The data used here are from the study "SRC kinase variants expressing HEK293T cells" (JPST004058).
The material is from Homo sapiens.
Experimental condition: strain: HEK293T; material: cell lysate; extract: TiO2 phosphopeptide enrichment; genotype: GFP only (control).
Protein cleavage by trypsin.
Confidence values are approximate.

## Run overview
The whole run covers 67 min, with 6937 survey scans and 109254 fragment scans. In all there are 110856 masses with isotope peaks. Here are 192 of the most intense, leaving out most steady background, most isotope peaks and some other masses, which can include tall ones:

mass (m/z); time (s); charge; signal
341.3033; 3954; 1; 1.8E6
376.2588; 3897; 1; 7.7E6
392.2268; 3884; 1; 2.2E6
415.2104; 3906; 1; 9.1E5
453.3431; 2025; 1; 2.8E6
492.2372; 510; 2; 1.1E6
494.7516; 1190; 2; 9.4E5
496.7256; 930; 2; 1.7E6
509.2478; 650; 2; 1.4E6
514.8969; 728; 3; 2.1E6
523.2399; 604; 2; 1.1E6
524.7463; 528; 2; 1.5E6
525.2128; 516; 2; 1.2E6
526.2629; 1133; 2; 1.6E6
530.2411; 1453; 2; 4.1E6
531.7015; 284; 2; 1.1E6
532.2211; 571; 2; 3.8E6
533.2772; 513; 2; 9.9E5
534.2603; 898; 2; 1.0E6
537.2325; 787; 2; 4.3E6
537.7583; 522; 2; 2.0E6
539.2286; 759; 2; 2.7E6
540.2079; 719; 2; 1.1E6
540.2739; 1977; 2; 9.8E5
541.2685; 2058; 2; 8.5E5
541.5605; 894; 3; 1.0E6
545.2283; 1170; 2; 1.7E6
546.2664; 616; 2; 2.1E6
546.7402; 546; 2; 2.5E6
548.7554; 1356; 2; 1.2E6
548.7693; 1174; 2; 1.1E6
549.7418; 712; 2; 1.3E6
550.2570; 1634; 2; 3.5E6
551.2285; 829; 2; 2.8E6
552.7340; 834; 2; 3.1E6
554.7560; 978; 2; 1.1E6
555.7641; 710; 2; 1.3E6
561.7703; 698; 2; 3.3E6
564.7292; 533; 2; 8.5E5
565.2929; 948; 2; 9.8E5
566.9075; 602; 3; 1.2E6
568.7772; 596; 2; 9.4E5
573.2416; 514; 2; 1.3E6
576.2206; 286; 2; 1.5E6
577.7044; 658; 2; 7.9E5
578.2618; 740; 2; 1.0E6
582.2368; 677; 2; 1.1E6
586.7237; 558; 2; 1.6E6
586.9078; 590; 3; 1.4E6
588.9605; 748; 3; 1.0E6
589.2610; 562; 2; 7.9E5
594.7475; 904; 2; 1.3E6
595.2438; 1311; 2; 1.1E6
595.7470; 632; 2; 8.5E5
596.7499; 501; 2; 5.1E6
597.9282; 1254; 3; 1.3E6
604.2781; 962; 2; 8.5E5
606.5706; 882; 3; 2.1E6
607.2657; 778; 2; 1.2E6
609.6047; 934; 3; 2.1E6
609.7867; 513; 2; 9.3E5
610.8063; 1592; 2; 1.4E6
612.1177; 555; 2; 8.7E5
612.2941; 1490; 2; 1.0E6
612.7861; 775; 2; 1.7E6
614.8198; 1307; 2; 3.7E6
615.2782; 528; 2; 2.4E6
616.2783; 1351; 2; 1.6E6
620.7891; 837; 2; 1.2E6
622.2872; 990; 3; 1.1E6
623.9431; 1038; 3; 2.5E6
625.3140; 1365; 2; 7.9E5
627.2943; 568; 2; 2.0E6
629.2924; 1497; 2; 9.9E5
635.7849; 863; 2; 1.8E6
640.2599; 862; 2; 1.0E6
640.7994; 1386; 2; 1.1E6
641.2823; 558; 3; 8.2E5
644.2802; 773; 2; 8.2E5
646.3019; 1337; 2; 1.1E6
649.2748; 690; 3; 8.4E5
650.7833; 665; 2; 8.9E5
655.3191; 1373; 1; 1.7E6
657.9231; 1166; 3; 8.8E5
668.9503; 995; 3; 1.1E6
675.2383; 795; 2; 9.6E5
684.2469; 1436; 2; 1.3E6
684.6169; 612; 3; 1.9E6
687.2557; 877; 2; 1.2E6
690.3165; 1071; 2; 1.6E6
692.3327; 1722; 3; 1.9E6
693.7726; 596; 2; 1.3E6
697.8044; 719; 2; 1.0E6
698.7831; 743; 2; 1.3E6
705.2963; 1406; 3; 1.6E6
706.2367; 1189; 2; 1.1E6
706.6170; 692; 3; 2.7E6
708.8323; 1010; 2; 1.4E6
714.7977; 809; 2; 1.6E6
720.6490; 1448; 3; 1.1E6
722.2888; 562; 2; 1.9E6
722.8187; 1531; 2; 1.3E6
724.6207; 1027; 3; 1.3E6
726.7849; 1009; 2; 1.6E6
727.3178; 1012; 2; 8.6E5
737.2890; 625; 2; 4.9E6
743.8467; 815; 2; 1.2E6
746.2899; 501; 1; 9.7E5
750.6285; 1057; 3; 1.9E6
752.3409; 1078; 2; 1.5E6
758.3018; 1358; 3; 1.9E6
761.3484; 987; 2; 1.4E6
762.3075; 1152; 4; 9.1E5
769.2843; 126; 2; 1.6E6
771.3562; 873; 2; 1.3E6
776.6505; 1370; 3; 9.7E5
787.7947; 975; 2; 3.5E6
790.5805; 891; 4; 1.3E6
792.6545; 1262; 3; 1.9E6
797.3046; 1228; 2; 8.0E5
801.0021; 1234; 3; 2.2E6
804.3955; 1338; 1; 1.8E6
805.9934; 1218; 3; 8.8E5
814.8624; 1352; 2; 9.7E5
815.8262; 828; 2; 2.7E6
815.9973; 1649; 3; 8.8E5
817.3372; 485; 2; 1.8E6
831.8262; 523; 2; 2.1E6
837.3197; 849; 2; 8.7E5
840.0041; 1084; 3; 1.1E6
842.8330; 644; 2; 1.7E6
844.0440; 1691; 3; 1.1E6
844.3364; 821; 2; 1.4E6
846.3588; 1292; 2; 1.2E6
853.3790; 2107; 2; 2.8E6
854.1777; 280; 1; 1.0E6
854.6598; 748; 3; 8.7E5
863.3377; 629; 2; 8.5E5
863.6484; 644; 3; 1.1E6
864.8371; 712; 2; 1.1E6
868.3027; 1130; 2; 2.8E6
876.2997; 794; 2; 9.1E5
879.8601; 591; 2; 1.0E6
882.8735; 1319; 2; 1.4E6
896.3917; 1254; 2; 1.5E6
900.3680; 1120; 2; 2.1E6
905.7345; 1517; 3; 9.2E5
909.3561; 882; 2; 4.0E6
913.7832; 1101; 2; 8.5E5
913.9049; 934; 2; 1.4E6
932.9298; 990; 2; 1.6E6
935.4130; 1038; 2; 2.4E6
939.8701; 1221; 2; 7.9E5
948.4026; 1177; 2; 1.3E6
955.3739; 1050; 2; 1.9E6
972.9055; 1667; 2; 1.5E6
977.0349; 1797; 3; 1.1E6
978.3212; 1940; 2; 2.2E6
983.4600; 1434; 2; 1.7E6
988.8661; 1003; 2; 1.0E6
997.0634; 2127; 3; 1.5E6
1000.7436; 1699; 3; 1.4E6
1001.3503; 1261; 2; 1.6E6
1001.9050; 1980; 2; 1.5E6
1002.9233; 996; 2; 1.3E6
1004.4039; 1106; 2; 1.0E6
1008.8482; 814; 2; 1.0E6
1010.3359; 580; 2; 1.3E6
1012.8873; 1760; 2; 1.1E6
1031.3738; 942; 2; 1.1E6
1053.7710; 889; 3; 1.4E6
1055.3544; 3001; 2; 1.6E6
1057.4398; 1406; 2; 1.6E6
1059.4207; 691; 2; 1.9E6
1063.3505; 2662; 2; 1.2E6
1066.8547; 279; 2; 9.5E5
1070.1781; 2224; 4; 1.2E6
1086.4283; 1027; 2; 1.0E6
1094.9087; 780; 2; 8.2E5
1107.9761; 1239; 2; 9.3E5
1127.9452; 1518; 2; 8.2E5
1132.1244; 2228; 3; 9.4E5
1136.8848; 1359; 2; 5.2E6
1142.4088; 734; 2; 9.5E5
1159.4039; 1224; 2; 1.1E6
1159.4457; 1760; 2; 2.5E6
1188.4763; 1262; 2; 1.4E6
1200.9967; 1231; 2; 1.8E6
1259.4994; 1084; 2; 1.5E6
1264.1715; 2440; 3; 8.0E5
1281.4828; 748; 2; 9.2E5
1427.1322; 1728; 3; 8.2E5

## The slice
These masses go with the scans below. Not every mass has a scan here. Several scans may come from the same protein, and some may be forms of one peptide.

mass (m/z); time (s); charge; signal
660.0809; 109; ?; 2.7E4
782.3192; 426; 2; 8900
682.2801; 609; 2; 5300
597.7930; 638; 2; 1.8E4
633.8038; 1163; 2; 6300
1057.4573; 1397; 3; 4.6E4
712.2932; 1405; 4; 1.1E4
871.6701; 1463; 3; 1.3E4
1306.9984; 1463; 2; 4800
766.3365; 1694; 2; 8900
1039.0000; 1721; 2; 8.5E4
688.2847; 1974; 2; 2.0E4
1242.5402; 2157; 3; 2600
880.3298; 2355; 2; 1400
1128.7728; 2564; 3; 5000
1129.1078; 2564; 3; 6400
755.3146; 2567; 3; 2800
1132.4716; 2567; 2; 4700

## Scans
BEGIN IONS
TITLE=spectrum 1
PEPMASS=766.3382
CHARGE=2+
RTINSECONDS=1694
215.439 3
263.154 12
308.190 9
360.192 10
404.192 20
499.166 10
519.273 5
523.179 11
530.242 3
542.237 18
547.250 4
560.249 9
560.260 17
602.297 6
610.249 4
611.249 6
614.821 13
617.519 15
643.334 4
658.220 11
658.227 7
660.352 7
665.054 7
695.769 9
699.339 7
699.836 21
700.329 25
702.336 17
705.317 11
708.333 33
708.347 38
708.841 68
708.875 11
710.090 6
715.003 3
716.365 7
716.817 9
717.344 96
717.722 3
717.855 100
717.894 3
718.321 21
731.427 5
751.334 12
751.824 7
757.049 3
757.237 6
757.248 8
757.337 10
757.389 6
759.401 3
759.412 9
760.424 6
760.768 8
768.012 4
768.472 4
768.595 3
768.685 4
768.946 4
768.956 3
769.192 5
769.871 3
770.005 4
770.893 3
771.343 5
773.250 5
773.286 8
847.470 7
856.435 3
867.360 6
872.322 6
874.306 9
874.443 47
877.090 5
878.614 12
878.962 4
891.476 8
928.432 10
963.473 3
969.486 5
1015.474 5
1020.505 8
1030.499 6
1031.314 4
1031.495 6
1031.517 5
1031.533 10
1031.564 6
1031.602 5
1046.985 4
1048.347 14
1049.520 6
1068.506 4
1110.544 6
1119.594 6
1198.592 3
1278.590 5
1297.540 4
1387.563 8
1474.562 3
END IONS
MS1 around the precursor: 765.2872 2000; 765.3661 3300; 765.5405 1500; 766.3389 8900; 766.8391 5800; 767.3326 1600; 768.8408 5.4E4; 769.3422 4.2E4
Best match: RNFELVDSS[+79.9663]PC[+57.0215]K (possible, 60%); RNFELVDS[+79.9663]SPC[+57.0215]K (unlikely, 30%)
Localization is not certain.
Source protein: Serine/threonine-protein kinase greatwall (MASTL, Q96GX5)
Peak labels, assuming the first: 404.192 (y3), 530.242 (b4-NH3), 560.249 (y5-H3PO4), 658.227 (y5), 660.352 (b5), 717.344 (prec-H3PO4(2+)), 757.337 (prec-H2O(2+)), 759.412 (b6), 773.250 (y6), 856.435 (b7-H2O), 872.322 (y7), 874.443 (b7), 1030.499 (b9-H3PO4), 1031.495 (b9-H3PO4 isotope)

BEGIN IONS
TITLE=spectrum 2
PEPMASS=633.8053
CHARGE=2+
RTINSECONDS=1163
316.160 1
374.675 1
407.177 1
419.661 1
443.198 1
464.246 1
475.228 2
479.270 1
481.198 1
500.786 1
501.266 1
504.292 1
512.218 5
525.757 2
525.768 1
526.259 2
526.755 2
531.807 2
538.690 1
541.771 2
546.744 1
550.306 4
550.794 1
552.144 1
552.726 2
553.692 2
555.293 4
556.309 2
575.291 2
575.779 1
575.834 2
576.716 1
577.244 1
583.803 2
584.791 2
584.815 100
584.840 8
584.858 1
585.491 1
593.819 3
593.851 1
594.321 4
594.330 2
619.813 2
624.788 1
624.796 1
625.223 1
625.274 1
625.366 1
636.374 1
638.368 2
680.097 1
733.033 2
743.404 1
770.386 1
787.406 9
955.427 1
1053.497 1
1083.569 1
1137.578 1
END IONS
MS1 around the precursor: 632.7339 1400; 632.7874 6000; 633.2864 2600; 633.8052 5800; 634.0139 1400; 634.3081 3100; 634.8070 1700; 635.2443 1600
Best match: S[+79.9663]VGRPPGPYTR (probable, 90%)
Source protein: Metal-response element-binding transcription factor 2 (MTF2, Q9Y483)
Peak labels: 479.270 (b5-H3PO4), 546.744 (b10(2+)), 550.306 (y10(2+)), 575.291 (y5-H2O), 577.244 (b5), 584.815 (prec-H3PO4(2+)), 624.796 (prec-H2O(2+)), 770.386 (y7-NH3), 787.406 (y7)

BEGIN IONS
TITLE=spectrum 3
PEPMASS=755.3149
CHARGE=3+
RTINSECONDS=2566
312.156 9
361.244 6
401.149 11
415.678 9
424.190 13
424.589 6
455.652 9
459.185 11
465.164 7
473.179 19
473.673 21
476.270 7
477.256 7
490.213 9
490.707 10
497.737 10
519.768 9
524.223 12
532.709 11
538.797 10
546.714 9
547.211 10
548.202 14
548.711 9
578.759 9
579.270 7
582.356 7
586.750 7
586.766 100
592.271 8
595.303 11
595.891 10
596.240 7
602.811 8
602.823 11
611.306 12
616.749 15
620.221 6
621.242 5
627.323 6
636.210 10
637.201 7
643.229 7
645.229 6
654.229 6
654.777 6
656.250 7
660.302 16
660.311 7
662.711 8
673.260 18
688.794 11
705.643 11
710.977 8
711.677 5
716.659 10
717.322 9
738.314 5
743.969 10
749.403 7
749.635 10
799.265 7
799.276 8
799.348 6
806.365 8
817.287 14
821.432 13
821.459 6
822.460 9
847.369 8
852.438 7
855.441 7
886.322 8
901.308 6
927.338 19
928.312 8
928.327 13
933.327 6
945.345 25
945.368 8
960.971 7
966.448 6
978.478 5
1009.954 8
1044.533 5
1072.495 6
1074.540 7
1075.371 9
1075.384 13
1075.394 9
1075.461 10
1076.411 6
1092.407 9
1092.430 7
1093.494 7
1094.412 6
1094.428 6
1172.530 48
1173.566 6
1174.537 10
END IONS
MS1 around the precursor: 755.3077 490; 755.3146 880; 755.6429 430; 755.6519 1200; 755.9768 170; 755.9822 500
Best match: QRS[+79.9663]SDYQFPSS[+79.9663]PFTDTLK (possible, 55%); QRSS[+79.9663]DYQFPSS[+79.9663]PFTDTLK (unlikely, 25%); QRS[+79.9663]SDYQFPS[+79.9663]SPFTDTLK (unlikely, 5%); something else (unlikely, 15%)
Localization is not certain.
Source protein: Protein TASOR (TASOR, Q9UK61)
Peak labels, assuming the first: 361.244 (y3), 424.190 (b7-H3PO4(2+)), 473.179 (b7(2+)), 476.270 (y4), 546.714 (b8(2+)), 547.211 (b8(2+) isotope), 586.766 (y10(2+)), 611.306 (y11-H3PO4(2+)), 636.210 (b5-H2O), 637.201 (b5-NH3), 654.229 (b5), 660.302 (y11(2+)), 673.260 (b11-H3PO4(2+)), 749.635 (prec-NH3(3+)), 799.276 (b6-H2O), 817.287 (b6), 821.432 (y7), 847.369 (b7-H3PO4), 886.322 (b14-NH3(2+)), 927.338 (b7-H2O), 928.327 (b7-NH3), 945.345 (b7), 1074.540 (y10-H3PO4), 1075.384 (b8-NH3), 1075.461 (y9), 1092.407 (b8), 1172.530 (y10)

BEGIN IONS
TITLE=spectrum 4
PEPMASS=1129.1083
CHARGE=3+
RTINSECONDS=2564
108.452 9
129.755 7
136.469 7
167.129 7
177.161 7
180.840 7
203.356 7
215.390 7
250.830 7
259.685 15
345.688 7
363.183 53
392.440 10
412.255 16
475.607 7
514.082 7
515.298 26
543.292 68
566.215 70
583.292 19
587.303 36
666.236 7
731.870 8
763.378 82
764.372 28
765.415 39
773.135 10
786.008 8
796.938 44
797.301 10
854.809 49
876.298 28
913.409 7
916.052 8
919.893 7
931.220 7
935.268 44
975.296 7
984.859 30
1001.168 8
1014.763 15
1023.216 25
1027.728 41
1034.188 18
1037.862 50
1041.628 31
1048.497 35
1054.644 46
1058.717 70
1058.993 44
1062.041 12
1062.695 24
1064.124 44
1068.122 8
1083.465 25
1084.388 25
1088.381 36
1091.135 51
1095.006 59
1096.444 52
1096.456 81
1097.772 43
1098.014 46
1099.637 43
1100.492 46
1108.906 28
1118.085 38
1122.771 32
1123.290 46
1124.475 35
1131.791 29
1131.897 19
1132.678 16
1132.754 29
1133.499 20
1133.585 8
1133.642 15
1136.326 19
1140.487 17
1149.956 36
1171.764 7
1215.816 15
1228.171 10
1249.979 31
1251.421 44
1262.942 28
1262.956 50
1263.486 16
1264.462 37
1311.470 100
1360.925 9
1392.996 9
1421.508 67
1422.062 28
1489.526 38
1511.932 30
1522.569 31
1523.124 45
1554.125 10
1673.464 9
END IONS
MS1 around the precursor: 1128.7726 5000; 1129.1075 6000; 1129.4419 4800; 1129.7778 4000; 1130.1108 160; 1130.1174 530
Best match: VLQAMGYPTGFDADIEC[+57.0215]MSSDEKS[+79.9663]DNES[+79.9663]K at M+1 (unlikely, 20%); VLQAMGYPTGFDADIEC[+57.0215]MS[+79.9663]SDEKS[+79.9663]DNESK at M+1 (unlikely, 10%); VLQAMGYPTGFDADIEC[+57.0215]MS[+79.9663]SDEKSDNES[+79.9663]K at M+1 (unlikely, 10%); VLQAMGYPTGFDADIEC[+57.0215]MSS[+79.9663]DEKS[+79.9663]DNESK at M+1 (unlikely, 5%); something else (possible, 55%)
Localization is not certain.
Source protein: Spermatid perinuclear RNA-binding protein (STRBP, Q96SI9), if the peptide is right
Peak labels, assuming the first: 412.255 (b4), 515.298 (a5), 543.292 (b5), 583.292 (b6-NH3), 763.378 (b7), 1122.771 (prec-H2O(3+)), 1262.942 (y21(2+)), 1311.470 (y22(2+)), 1392.996 (y23(2+)), 1421.508 (y24(2+))

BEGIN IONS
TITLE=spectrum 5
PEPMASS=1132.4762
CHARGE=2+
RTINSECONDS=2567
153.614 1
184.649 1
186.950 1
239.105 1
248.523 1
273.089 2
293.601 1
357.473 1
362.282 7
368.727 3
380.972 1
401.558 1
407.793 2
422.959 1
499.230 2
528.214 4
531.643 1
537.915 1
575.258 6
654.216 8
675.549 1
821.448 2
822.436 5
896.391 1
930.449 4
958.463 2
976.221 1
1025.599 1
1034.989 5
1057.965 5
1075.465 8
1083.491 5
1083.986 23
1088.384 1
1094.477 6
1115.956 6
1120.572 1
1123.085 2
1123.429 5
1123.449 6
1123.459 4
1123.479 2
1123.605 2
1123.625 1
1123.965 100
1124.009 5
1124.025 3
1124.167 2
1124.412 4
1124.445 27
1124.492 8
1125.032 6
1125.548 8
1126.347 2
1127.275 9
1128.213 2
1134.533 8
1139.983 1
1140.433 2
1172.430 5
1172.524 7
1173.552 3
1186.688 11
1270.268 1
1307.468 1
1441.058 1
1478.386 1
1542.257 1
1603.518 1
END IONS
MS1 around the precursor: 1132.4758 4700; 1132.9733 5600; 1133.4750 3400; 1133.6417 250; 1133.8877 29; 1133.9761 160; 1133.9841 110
Best match: QRS[+79.9663]SDYQFPSS[+79.9663]PFTDTLK (unlikely, 20%); QRSS[+79.9663]DYQFPSS[+79.9663]PFTDTLK (unlikely, 15%); QRS[+79.9663]SDYQFPS[+79.9663]SPFTDTLK (unlikely, 5%); something else (possible, 60%)
Localization is not certain.
Source protein: Protein TASOR (TASOR, Q9UK61), if the peptide is right
Peak labels, assuming the first: 654.216 (b5), 821.448 (y7), 1075.465 (y9), 1083.491 (prec-H3PO4(2+)), 1123.459 (prec-H2O(2+)), 1123.965 (prec-NH3(2+)), 1172.430 (b9-NH3), 1172.524 (y10)

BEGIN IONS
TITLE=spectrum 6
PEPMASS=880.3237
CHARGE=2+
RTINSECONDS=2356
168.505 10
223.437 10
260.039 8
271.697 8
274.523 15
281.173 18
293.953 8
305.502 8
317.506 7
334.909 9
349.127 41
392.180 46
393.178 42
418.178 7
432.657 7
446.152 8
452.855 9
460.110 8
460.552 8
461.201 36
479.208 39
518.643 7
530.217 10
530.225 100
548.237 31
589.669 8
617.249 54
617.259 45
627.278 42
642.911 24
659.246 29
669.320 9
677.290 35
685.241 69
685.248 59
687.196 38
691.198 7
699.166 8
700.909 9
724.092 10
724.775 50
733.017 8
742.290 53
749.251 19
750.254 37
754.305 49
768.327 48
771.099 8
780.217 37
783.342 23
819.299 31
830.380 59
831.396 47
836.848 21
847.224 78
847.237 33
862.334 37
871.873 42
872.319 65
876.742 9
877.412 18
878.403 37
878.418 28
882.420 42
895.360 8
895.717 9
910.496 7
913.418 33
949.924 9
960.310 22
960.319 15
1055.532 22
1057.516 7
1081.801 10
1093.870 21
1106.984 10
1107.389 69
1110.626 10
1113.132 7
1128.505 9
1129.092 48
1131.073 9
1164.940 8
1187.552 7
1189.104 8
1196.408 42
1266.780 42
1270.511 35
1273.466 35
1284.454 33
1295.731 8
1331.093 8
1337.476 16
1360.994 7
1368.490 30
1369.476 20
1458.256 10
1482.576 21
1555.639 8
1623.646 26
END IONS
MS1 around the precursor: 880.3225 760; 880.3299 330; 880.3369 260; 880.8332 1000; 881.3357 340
Best match: DYLSSSFLC[+57.0215]S[+79.9663]DDDR (probable, 90%)
Source protein: Serine/threonine-protein kinase greatwall (MASTL, Q96GX5)
Peak labels: 392.180 (b3), 461.201 (b4-H2O), 479.208 (b4), 548.237 (b5-H2O), 687.196 (y5), 749.251 (y6-H3PO4), 847.224 (y6), 862.334 (y7-H3PO4), 913.418 (b8), 960.310 (y7), 1107.389 (y8), 1270.511 (y11-H3PO4), 1337.476 (b11-H2O), 1368.490 (y11)

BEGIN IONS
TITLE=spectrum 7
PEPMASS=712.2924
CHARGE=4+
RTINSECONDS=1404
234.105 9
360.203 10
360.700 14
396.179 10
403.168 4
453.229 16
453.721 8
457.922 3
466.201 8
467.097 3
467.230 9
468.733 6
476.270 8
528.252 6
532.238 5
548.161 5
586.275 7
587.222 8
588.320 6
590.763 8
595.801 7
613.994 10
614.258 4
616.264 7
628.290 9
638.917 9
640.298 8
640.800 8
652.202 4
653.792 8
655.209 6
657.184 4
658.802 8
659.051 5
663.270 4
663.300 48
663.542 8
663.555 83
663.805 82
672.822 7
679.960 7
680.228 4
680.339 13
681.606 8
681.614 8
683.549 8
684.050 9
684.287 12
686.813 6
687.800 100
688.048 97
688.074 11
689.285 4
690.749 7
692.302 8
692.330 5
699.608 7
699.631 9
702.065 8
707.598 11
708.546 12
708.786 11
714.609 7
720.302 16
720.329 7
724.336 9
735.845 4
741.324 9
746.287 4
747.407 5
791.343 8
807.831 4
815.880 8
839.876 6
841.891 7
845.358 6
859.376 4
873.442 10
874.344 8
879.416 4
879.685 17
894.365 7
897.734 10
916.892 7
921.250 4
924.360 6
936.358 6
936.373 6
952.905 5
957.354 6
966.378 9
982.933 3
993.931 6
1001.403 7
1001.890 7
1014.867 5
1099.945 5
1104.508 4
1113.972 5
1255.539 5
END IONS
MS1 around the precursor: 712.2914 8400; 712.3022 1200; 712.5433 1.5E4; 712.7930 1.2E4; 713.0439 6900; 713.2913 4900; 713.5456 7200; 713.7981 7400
Best match: RLPQDHADSC[+57.0215]VVS[+79.9663]S[+79.9663]DDEELSRDR (possible, 45%); RLPQDHADSC[+57.0215]VVS[+79.9663]SDDEELS[+79.9663]RDR (unlikely, 20%); RLPQDHADSC[+57.0215]VVSS[+79.9663]DDEELS[+79.9663]RDR (unlikely, 20%); something else (unlikely, 15%)
Localization is not certain.
Source protein: E3 ubiquitin-protein ligase RNF4 (RNF4, P78317)
Peak labels, assuming the first: 467.230 (b8(2+)), 590.763 (b10(2+)), 640.298 (b11(2+)), 640.800 (b11(2+) isotope), 687.800 (prec-H3PO4(4+)), 688.048 (prec-H3PO4(4+) isotope), 724.336 (b13-H3PO4(2+)), 746.287 (y18(3+)), 957.354 (y15(2+)), 1001.403 (y17-H3PO4(2+)), 1014.867 (y16(2+))

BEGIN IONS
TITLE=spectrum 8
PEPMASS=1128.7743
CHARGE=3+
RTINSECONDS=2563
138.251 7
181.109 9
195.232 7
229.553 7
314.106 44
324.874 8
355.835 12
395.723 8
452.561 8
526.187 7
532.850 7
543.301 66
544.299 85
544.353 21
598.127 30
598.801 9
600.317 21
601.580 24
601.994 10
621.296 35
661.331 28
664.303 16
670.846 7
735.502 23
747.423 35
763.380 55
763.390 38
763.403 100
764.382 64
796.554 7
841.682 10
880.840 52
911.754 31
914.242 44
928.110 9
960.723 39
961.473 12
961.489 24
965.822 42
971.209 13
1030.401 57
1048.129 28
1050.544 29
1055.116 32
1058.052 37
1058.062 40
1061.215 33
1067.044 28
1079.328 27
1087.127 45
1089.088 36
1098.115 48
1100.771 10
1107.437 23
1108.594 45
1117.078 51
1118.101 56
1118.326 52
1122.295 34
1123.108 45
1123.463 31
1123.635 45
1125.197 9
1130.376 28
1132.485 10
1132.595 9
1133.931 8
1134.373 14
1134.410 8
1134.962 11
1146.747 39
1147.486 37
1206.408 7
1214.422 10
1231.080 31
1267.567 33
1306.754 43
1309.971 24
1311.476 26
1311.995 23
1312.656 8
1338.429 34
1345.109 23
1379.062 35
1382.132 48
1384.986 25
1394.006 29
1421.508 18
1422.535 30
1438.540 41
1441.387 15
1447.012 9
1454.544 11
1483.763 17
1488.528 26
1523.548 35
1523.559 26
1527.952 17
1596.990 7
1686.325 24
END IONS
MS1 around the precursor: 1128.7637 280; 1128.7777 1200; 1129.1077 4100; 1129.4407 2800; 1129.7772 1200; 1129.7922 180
Best match: VLQAMGYPTGFDADIEC[+57.0215]MSSDEKS[+79.9663]DNES[+79.9663]K (unlikely, 25%); VLQAMGYPTGFDADIEC[+57.0215]MS[+79.9663]SDEKSDNES[+79.9663]K (unlikely, 10%); VLQAMGYPTGFDADIEC[+57.0215]MSS[+79.9663]DEKSDNES[+79.9663]K (unlikely, 10%); VLQAMGYPTGFDADIEC[+57.0215]MS[+79.9663]SDEKS[+79.9663]DNESK (unlikely, 5%); something else (possible, 50%)
Localization is not certain.
Source protein: Spermatid perinuclear RNA-binding protein (STRBP, Q96SI9), if the peptide is right
Peak labels, assuming the first: 314.106 (y2), 543.301 (b5), 600.317 (b6), 763.380 (b7), 961.489 (b9), 1058.052 (y27(3+)), 1079.328 (y8-NH3), 1123.108 (prec-NH3(3+)), 1311.476 (y22(2+)), 1421.508 (y24(2+))

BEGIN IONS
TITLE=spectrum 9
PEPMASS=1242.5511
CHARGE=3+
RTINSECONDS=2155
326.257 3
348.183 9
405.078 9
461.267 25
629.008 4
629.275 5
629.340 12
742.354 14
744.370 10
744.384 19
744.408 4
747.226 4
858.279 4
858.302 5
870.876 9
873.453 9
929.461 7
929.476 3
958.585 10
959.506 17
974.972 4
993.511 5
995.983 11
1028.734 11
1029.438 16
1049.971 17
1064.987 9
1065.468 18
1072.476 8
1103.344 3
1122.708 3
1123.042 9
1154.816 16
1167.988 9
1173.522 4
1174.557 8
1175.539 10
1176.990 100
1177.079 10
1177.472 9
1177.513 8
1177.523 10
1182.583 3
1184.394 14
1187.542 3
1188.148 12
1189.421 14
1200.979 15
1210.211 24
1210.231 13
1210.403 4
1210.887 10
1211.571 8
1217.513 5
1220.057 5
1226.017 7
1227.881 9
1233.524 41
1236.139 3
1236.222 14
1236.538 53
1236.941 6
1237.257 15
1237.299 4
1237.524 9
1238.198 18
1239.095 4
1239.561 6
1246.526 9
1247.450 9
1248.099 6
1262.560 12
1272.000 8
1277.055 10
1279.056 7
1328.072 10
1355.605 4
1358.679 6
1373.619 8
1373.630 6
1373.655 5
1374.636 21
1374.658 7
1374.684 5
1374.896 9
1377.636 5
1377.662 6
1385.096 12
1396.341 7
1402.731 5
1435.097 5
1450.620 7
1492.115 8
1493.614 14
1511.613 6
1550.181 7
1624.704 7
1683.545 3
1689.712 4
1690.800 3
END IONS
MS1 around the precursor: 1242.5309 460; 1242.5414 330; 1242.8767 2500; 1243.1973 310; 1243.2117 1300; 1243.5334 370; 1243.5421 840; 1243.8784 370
Best match: IEEQELSENTSLPAEEAN[+0.9840]GSLS[+79.9663]EEEANGPELGSGK (likely, 80%); IEEQELSENTSLPAEEANGSLS[+79.9663]EEEANGPELGSGK at M+1 (unlikely, 5%); something else (unlikely, 15%)
A deamidated peptide is hard to tell from a heavier isotope of the unmodified one.
Source protein: Telomerase Cajal body protein 1 (WRAP53, Q9BUR4)
Peak labels, assuming the first: 348.183 (y4), 461.267 (y5), 629.275 (b5), 742.354 (b6), 744.384 (y8), 870.876 (y17(2+)), 929.461 (y10), 1072.476 (b9), 1167.988 (y23-H2O(2+)), 1173.522 (b10), 1176.990 (y23(2+)), 1187.542 (y12), 1233.524 (y24(2+)), 1236.538 (prec-H2O(3+)), 1277.055 (y25(2+)), 1355.605 (b12-H2O), 1373.655 (b12), 1374.658 (b12 isotope)

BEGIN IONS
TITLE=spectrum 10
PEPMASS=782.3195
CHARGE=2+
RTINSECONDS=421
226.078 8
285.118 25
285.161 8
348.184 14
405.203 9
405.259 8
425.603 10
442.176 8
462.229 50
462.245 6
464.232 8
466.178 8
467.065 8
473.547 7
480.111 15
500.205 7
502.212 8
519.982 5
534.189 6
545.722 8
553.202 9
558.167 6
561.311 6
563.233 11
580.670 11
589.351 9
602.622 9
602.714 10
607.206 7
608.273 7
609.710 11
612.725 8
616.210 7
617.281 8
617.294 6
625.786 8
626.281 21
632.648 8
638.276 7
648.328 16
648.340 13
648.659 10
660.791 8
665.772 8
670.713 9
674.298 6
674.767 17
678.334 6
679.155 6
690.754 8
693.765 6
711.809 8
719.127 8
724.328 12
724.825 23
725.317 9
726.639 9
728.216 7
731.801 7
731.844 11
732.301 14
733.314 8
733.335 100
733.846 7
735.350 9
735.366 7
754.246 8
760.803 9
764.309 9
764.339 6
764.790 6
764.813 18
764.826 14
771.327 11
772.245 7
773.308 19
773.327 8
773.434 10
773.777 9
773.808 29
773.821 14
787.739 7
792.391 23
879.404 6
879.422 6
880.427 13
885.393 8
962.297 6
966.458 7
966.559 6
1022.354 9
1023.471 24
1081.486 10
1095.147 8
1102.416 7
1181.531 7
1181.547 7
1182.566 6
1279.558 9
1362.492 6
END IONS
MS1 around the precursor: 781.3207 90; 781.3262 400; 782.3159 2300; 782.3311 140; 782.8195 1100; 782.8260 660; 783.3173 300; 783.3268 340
Best match: TNS[+79.9663]TGGSSGSSVGGGSGK (probable, 85%); TNST[+79.9663]GGSSGSSVGGGSGK (unlikely, 10%)
Localization is not certain.
Source protein: ELKS/Rab6-interacting/CAST family member 1 (ERC1, Q8IUD2)
Peak labels, assuming the first: 285.118 (b3-H3PO4), 348.184 (y4), 405.203 (y5), 462.229 (y6), 500.205 (b6-H3PO4), 625.786 (y16-H3PO4(2+)), 648.328 (y8), 665.772 (y16-H2O(2+)), 674.767 (y16(2+)), 731.801 (y17(2+)), 733.335 (prec-H3PO4(2+)), 735.366 (y9), 754.246 (b8-H2O), 772.245 (b8), 773.308 (prec-H2O(2+)), 773.808 (prec-NH3(2+)), 792.391 (y10), 879.422 (y11), 966.458 (y12), 1023.471 (y13), 1102.416 (b12), 1181.547 (y15)

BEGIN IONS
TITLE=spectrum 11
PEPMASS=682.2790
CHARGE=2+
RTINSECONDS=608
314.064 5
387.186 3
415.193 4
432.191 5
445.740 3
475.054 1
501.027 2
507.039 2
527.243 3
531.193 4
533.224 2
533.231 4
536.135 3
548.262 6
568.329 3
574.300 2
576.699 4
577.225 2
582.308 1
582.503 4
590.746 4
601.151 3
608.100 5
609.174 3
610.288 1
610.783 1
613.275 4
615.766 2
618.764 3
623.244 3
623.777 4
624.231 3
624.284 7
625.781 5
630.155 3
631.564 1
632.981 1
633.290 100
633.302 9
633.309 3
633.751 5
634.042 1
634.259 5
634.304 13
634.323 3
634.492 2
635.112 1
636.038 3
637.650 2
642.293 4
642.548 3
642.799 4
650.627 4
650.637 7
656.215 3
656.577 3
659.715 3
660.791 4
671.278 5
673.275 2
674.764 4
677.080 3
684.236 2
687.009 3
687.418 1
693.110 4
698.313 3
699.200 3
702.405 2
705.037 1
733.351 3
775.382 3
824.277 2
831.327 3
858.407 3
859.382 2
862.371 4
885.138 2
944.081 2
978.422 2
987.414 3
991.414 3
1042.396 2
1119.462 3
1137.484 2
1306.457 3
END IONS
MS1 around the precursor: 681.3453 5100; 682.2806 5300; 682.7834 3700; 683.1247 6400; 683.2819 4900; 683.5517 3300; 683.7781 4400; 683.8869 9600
Best match: SDSSRPYS[+79.9663]QEK (likely, 75%); something else (unlikely, 25%)
Source protein: Protein TASOR (TASOR, Q9UK61), if the peptide is right
Peak labels: 387.186 (y3-NH3), 533.231 (b5), 633.290 (prec-H3PO4(2+)), 673.275 (prec-H2O(2+)), 733.351 (y6-H3PO4), 831.327 (y6), 862.371 (b8-H3PO4), 987.414 (y7), 1119.462 (b10-H3PO4)

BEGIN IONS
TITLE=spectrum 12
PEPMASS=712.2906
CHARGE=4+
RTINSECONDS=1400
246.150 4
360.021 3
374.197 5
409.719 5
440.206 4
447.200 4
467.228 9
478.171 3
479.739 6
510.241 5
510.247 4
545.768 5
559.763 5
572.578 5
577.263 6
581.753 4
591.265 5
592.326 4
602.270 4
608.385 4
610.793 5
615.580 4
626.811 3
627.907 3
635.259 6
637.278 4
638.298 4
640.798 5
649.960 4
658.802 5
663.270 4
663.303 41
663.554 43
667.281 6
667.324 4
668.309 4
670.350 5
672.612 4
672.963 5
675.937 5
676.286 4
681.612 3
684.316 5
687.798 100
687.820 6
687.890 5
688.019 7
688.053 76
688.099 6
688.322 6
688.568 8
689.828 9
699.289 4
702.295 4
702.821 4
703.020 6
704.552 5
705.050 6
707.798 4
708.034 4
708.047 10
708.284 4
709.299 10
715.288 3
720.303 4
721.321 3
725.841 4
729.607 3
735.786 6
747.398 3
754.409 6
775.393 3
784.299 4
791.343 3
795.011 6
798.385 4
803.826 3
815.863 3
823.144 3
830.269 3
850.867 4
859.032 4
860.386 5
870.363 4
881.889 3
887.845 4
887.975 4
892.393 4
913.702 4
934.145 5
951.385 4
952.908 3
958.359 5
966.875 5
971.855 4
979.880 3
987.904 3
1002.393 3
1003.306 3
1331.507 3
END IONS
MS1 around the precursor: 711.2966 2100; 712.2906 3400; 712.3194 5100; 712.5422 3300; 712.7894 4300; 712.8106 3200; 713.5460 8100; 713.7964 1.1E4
Best match: RLPQDHADSC[+57.0215]VVS[+79.9663]S[+79.9663]DDEELSRDR (possible, 55%); RLPQDHADS[+79.9663]C[+57.0215]VVSS[+79.9663]DDEELSRDR (unlikely, 25%); RLPQDHADS[+79.9663]C[+57.0215]VVS[+79.9663]SDDEELSRDR (unlikely, 10%); something else (unlikely, 10%)
Localization is not certain.
Source protein: E3 ubiquitin-protein ligase RNF4 (RNF4, P78317)
Peak labels, assuming the first: 374.197 (b6(2+)), 409.719 (b7(2+)), 467.228 (b8(2+)), 510.241 (y8(2+)), 581.753 (b10-H2O(2+)), 592.326 (b5-H2O), 602.270 (y10-H3PO4(2+)), 687.798 (prec-H3PO4(4+)), 689.828 (b12(2+)), 707.798 (prec-H2O(4+)), 708.034 (prec-NH3(4+)), 708.047 (prec-H2O(4+) isotope), 708.284 (prec-NH3(4+) isotope), 747.398 (b6), 775.393 (y6), 784.299 (y12(2+)), 971.855 (b16(2+))

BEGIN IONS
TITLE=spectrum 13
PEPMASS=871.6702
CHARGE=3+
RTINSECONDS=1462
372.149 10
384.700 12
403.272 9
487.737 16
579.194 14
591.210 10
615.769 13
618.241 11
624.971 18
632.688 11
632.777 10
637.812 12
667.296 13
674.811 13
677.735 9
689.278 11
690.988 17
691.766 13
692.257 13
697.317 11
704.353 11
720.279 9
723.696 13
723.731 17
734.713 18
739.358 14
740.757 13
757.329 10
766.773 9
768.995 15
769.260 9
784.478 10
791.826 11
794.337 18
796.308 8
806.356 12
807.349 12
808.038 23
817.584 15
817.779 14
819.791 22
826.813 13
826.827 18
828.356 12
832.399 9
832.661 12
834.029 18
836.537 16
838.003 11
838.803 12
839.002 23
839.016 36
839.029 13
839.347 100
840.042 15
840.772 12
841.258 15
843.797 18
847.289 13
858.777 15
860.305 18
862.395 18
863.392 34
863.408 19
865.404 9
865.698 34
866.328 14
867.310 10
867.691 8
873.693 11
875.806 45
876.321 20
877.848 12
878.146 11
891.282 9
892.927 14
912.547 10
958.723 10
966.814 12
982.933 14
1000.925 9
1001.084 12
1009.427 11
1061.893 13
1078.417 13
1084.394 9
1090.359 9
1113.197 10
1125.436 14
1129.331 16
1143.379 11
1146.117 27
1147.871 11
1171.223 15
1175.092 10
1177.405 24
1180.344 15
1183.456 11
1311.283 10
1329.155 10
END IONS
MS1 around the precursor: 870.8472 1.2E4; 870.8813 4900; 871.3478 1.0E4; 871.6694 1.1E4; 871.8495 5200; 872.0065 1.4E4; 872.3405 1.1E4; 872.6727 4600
Best match: FTDKDQQPS[+79.9663]GS[+79.9663]EGEDDDAEAALK (probable, 90%)
Source protein: THUMP domain-containing protein 1 (THUMPD1, Q9NXG2)
Peak labels: 691.766 (b12-H3PO4(2+)), 720.279 (b13-H3PO4(2+)), 740.757 (b12(2+)), 769.260 (b13(2+)), 826.813 (y16-H3PO4(2+)), 832.399 (y8), 839.016 (prec-H3PO4(3+)), 839.347 (prec-H3PO4(3+) isotope), 863.392 (b7), 875.806 (y16(2+)), 1125.436 (y20(2+)), 1177.405 (b21(2+))

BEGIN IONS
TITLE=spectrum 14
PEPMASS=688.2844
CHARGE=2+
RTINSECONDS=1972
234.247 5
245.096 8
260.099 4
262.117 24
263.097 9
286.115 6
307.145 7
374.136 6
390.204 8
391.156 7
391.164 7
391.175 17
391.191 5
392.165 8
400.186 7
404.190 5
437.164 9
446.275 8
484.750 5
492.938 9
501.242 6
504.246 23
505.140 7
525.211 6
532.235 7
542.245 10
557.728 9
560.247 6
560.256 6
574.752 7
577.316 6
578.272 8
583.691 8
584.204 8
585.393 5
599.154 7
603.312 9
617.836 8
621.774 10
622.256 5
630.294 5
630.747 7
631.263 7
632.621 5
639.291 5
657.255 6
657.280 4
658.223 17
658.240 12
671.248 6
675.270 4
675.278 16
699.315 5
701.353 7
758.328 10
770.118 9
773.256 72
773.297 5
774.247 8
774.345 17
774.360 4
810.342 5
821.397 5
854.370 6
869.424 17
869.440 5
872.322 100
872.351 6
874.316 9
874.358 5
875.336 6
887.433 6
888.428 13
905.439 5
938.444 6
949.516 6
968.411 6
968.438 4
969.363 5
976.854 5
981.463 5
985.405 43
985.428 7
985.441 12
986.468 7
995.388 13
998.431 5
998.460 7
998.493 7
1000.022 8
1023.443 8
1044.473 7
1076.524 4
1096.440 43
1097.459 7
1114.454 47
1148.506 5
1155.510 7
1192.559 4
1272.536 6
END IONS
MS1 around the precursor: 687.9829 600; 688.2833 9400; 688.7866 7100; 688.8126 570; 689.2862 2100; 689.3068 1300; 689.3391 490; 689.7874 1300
Best match: NFELVDSS[+79.9663]PC[+57.0215]K (probable, 85%); NFELVDS[+79.9663]SPC[+57.0215]K (unlikely, 15%)
Localization is not certain.
Source protein: Serine/threonine-protein kinase greatwall (MASTL, Q96GX5)
Peak labels, assuming the first: 245.096 (b2-NH3), 262.117 (b2), 307.145 (y2), 374.136 (b3-NH3), 390.204 (internal FEL), 391.164 (b3), 404.190 (y3), 504.246 (b4), 557.728 (y9(2+)), 560.247 (y5-H3PO4), 603.312 (b5), 622.256 (y10-H2O(2+)), 631.263 (y10(2+)), 639.291 (prec-H3PO4(2+)), 658.223 (y5), 675.278 (y6-H3PO4), 773.256 (y6), 774.345 (y7-H3PO4), 872.322 (y7), 887.433 (y8-H3PO4), 985.405 (y8), 1096.440 (y9-H2O), 1114.454 (y9)

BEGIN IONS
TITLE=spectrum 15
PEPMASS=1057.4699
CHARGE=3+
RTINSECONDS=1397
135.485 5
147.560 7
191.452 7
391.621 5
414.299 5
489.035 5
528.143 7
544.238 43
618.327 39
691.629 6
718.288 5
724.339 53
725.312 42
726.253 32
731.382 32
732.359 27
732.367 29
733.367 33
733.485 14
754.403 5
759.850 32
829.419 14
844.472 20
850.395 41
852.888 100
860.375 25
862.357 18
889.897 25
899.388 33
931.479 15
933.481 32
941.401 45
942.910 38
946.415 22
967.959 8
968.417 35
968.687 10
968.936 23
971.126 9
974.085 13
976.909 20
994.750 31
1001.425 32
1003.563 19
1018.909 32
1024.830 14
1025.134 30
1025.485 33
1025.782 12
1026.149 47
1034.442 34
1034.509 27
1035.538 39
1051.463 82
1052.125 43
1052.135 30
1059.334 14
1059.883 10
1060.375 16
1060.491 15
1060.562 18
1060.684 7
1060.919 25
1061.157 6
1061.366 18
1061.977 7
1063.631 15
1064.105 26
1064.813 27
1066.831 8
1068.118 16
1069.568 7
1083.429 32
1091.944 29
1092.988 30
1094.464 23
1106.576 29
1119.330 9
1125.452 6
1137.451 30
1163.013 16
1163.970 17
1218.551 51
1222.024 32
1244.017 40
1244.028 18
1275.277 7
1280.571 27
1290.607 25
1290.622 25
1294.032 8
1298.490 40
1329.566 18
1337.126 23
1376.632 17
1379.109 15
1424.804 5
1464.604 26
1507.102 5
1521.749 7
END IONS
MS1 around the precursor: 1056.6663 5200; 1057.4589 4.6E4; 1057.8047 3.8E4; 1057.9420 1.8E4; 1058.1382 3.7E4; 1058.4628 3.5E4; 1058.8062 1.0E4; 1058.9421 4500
Best match: AVGAQAS[+79.9663]VGSRSEGEGEAASADDGSLNTSGAGPK (unlikely, 35%); AVGAQASVGS[+79.9663]RSEGEGEAASADDGSLNTSGAGPK (unlikely, 30%); AVGAQASVGSRS[+79.9663]EGEGEAASADDGSLNTSGAGPK (unlikely, 20%)
Localization is not certain.
Source protein: BRISC and BRCA1-A complex member 1 (BABAM1, Q9NWV8)
Peak labels, assuming the first: 724.339 (y16(2+)), 725.312 (b15-NH3(2+)), 731.382 (y8), 759.850 (y17(2+)), 852.888 (y19(2+)), 862.357 (b18(2+)), 931.479 (y10), 941.401 (b20(2+)), 968.417 (b21-NH3(2+)), 976.909 (b21(2+)), 1001.425 (y22-H2O(2+)), 1034.442 (b22(2+)), 1051.463 (prec-H2O(3+)), 1083.429 (b23-NH3(2+)), 1091.944 (b23(2+)), 1163.970 (b25(2+)), 1218.551 (y13), 1280.571 (b13), 1376.632 (y15)

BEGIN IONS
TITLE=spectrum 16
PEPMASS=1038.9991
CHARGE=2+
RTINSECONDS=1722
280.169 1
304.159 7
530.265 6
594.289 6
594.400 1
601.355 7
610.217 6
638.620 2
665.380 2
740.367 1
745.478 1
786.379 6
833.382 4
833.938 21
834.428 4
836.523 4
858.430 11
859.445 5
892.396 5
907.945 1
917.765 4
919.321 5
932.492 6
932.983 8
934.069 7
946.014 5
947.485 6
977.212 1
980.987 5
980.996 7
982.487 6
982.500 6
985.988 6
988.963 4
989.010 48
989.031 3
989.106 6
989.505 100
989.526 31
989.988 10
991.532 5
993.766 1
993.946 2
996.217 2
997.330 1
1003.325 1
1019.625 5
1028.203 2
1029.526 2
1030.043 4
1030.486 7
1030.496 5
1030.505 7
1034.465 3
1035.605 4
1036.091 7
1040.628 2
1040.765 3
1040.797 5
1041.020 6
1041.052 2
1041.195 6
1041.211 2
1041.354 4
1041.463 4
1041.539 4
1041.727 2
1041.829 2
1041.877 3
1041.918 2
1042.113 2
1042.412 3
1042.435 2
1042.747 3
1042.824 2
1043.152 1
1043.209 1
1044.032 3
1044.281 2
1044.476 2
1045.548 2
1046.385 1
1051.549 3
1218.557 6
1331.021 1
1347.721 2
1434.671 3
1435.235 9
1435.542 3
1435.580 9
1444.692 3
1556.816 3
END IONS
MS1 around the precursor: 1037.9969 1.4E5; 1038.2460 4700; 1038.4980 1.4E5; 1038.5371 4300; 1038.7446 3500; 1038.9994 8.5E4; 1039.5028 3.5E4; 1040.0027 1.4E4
Best match: ALYTPSGEPIQSWDDIER (possible, 60%); DSSM[+15.9949]TAITTQASMEFRRK at M+1 (unlikely, 15%); something else (unlikely, 25%)
Another sequence also explains some of the peaks.
Source protein: Doublecortin domain-containing protein 1 (DCDC1, M0R2J8), if the peptide is right
Peak labels, assuming the first: 304.159 (y2), 833.382 (y6), 1029.526 (b10), 1030.486 (prec-NH3(2+)), 1444.692 (y12)

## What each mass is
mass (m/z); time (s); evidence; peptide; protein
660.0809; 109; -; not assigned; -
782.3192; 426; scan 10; TNS[+79.9663]TGGSSGSSVGGGSGK (site uncertain); ERC1
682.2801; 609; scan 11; SDSSRPYS[+79.9663]QEK (uncertain); TASOR, if the peptide is right
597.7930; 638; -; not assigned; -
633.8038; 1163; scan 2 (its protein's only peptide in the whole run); S[+79.9663]VGRPPGPYTR; MTF2 (rests on one peptide)
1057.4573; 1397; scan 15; AVGAQAS[+79.9663]VGSRSEGEGEAASADDGSLNTSGAGPK (site uncertain); BABAM1
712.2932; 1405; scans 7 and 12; RLPQDHADSC[+57.0215]VVS[+79.9663]S[+79.9663]DDEELSRDR (site uncertain); RNF4
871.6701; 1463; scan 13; FTDKDQQPS[+79.9663]GS[+79.9663]EGEDDDAEAALK; THUMPD1
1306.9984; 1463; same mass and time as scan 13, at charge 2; FTDKDQQPS[+79.9663]GS[+79.9663]EGEDDDAEAALK; THUMPD1
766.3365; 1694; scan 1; RNFELVDSS[+79.9663]PC[+57.0215]K (site uncertain); MASTL
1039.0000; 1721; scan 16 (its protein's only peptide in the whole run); ALYTPSGEPIQSWDDIER (uncertain); DCDC1, if the peptide is right (rests on one peptide)
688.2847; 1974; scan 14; NFELVDSS[+79.9663]PC[+57.0215]K (site uncertain); MASTL
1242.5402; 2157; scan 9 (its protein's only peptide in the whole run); IEEQELSENTSLPAEEAN[+0.9840]GSLS[+79.9663]EEEANGPELGSGK (uncertain); WRAP53 (rests on one peptide)
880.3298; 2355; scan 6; DYLSSSFLC[+57.0215]S[+79.9663]DDDR; MASTL
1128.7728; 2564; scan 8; VLQAMGYPTGFDADIEC[+57.0215]MSSDEKS[+79.9663]DNES[+79.9663]K (only a guess); STRBP, if the peptide is right
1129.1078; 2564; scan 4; VLQAMGYPTGFDADIEC[+57.0215]MSSDEKS[+79.9663]DNES[+79.9663]K at M+1 (only a guess); STRBP, if the peptide is right
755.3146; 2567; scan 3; QRS[+79.9663]SDYQFPSS[+79.9663]PFTDTLK (site uncertain); TASOR
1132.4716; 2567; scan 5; QRS[+79.9663]SDYQFPSS[+79.9663]PFTDTLK (only a guess); TASOR, if the peptide is right

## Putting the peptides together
- Scans 1, 6 and 14: 3 peptides of Serine/threonine-protein kinase greatwall (MASTL, Q96GX5). These scans cover residues 445-456 and 547-560 of its 879 residues.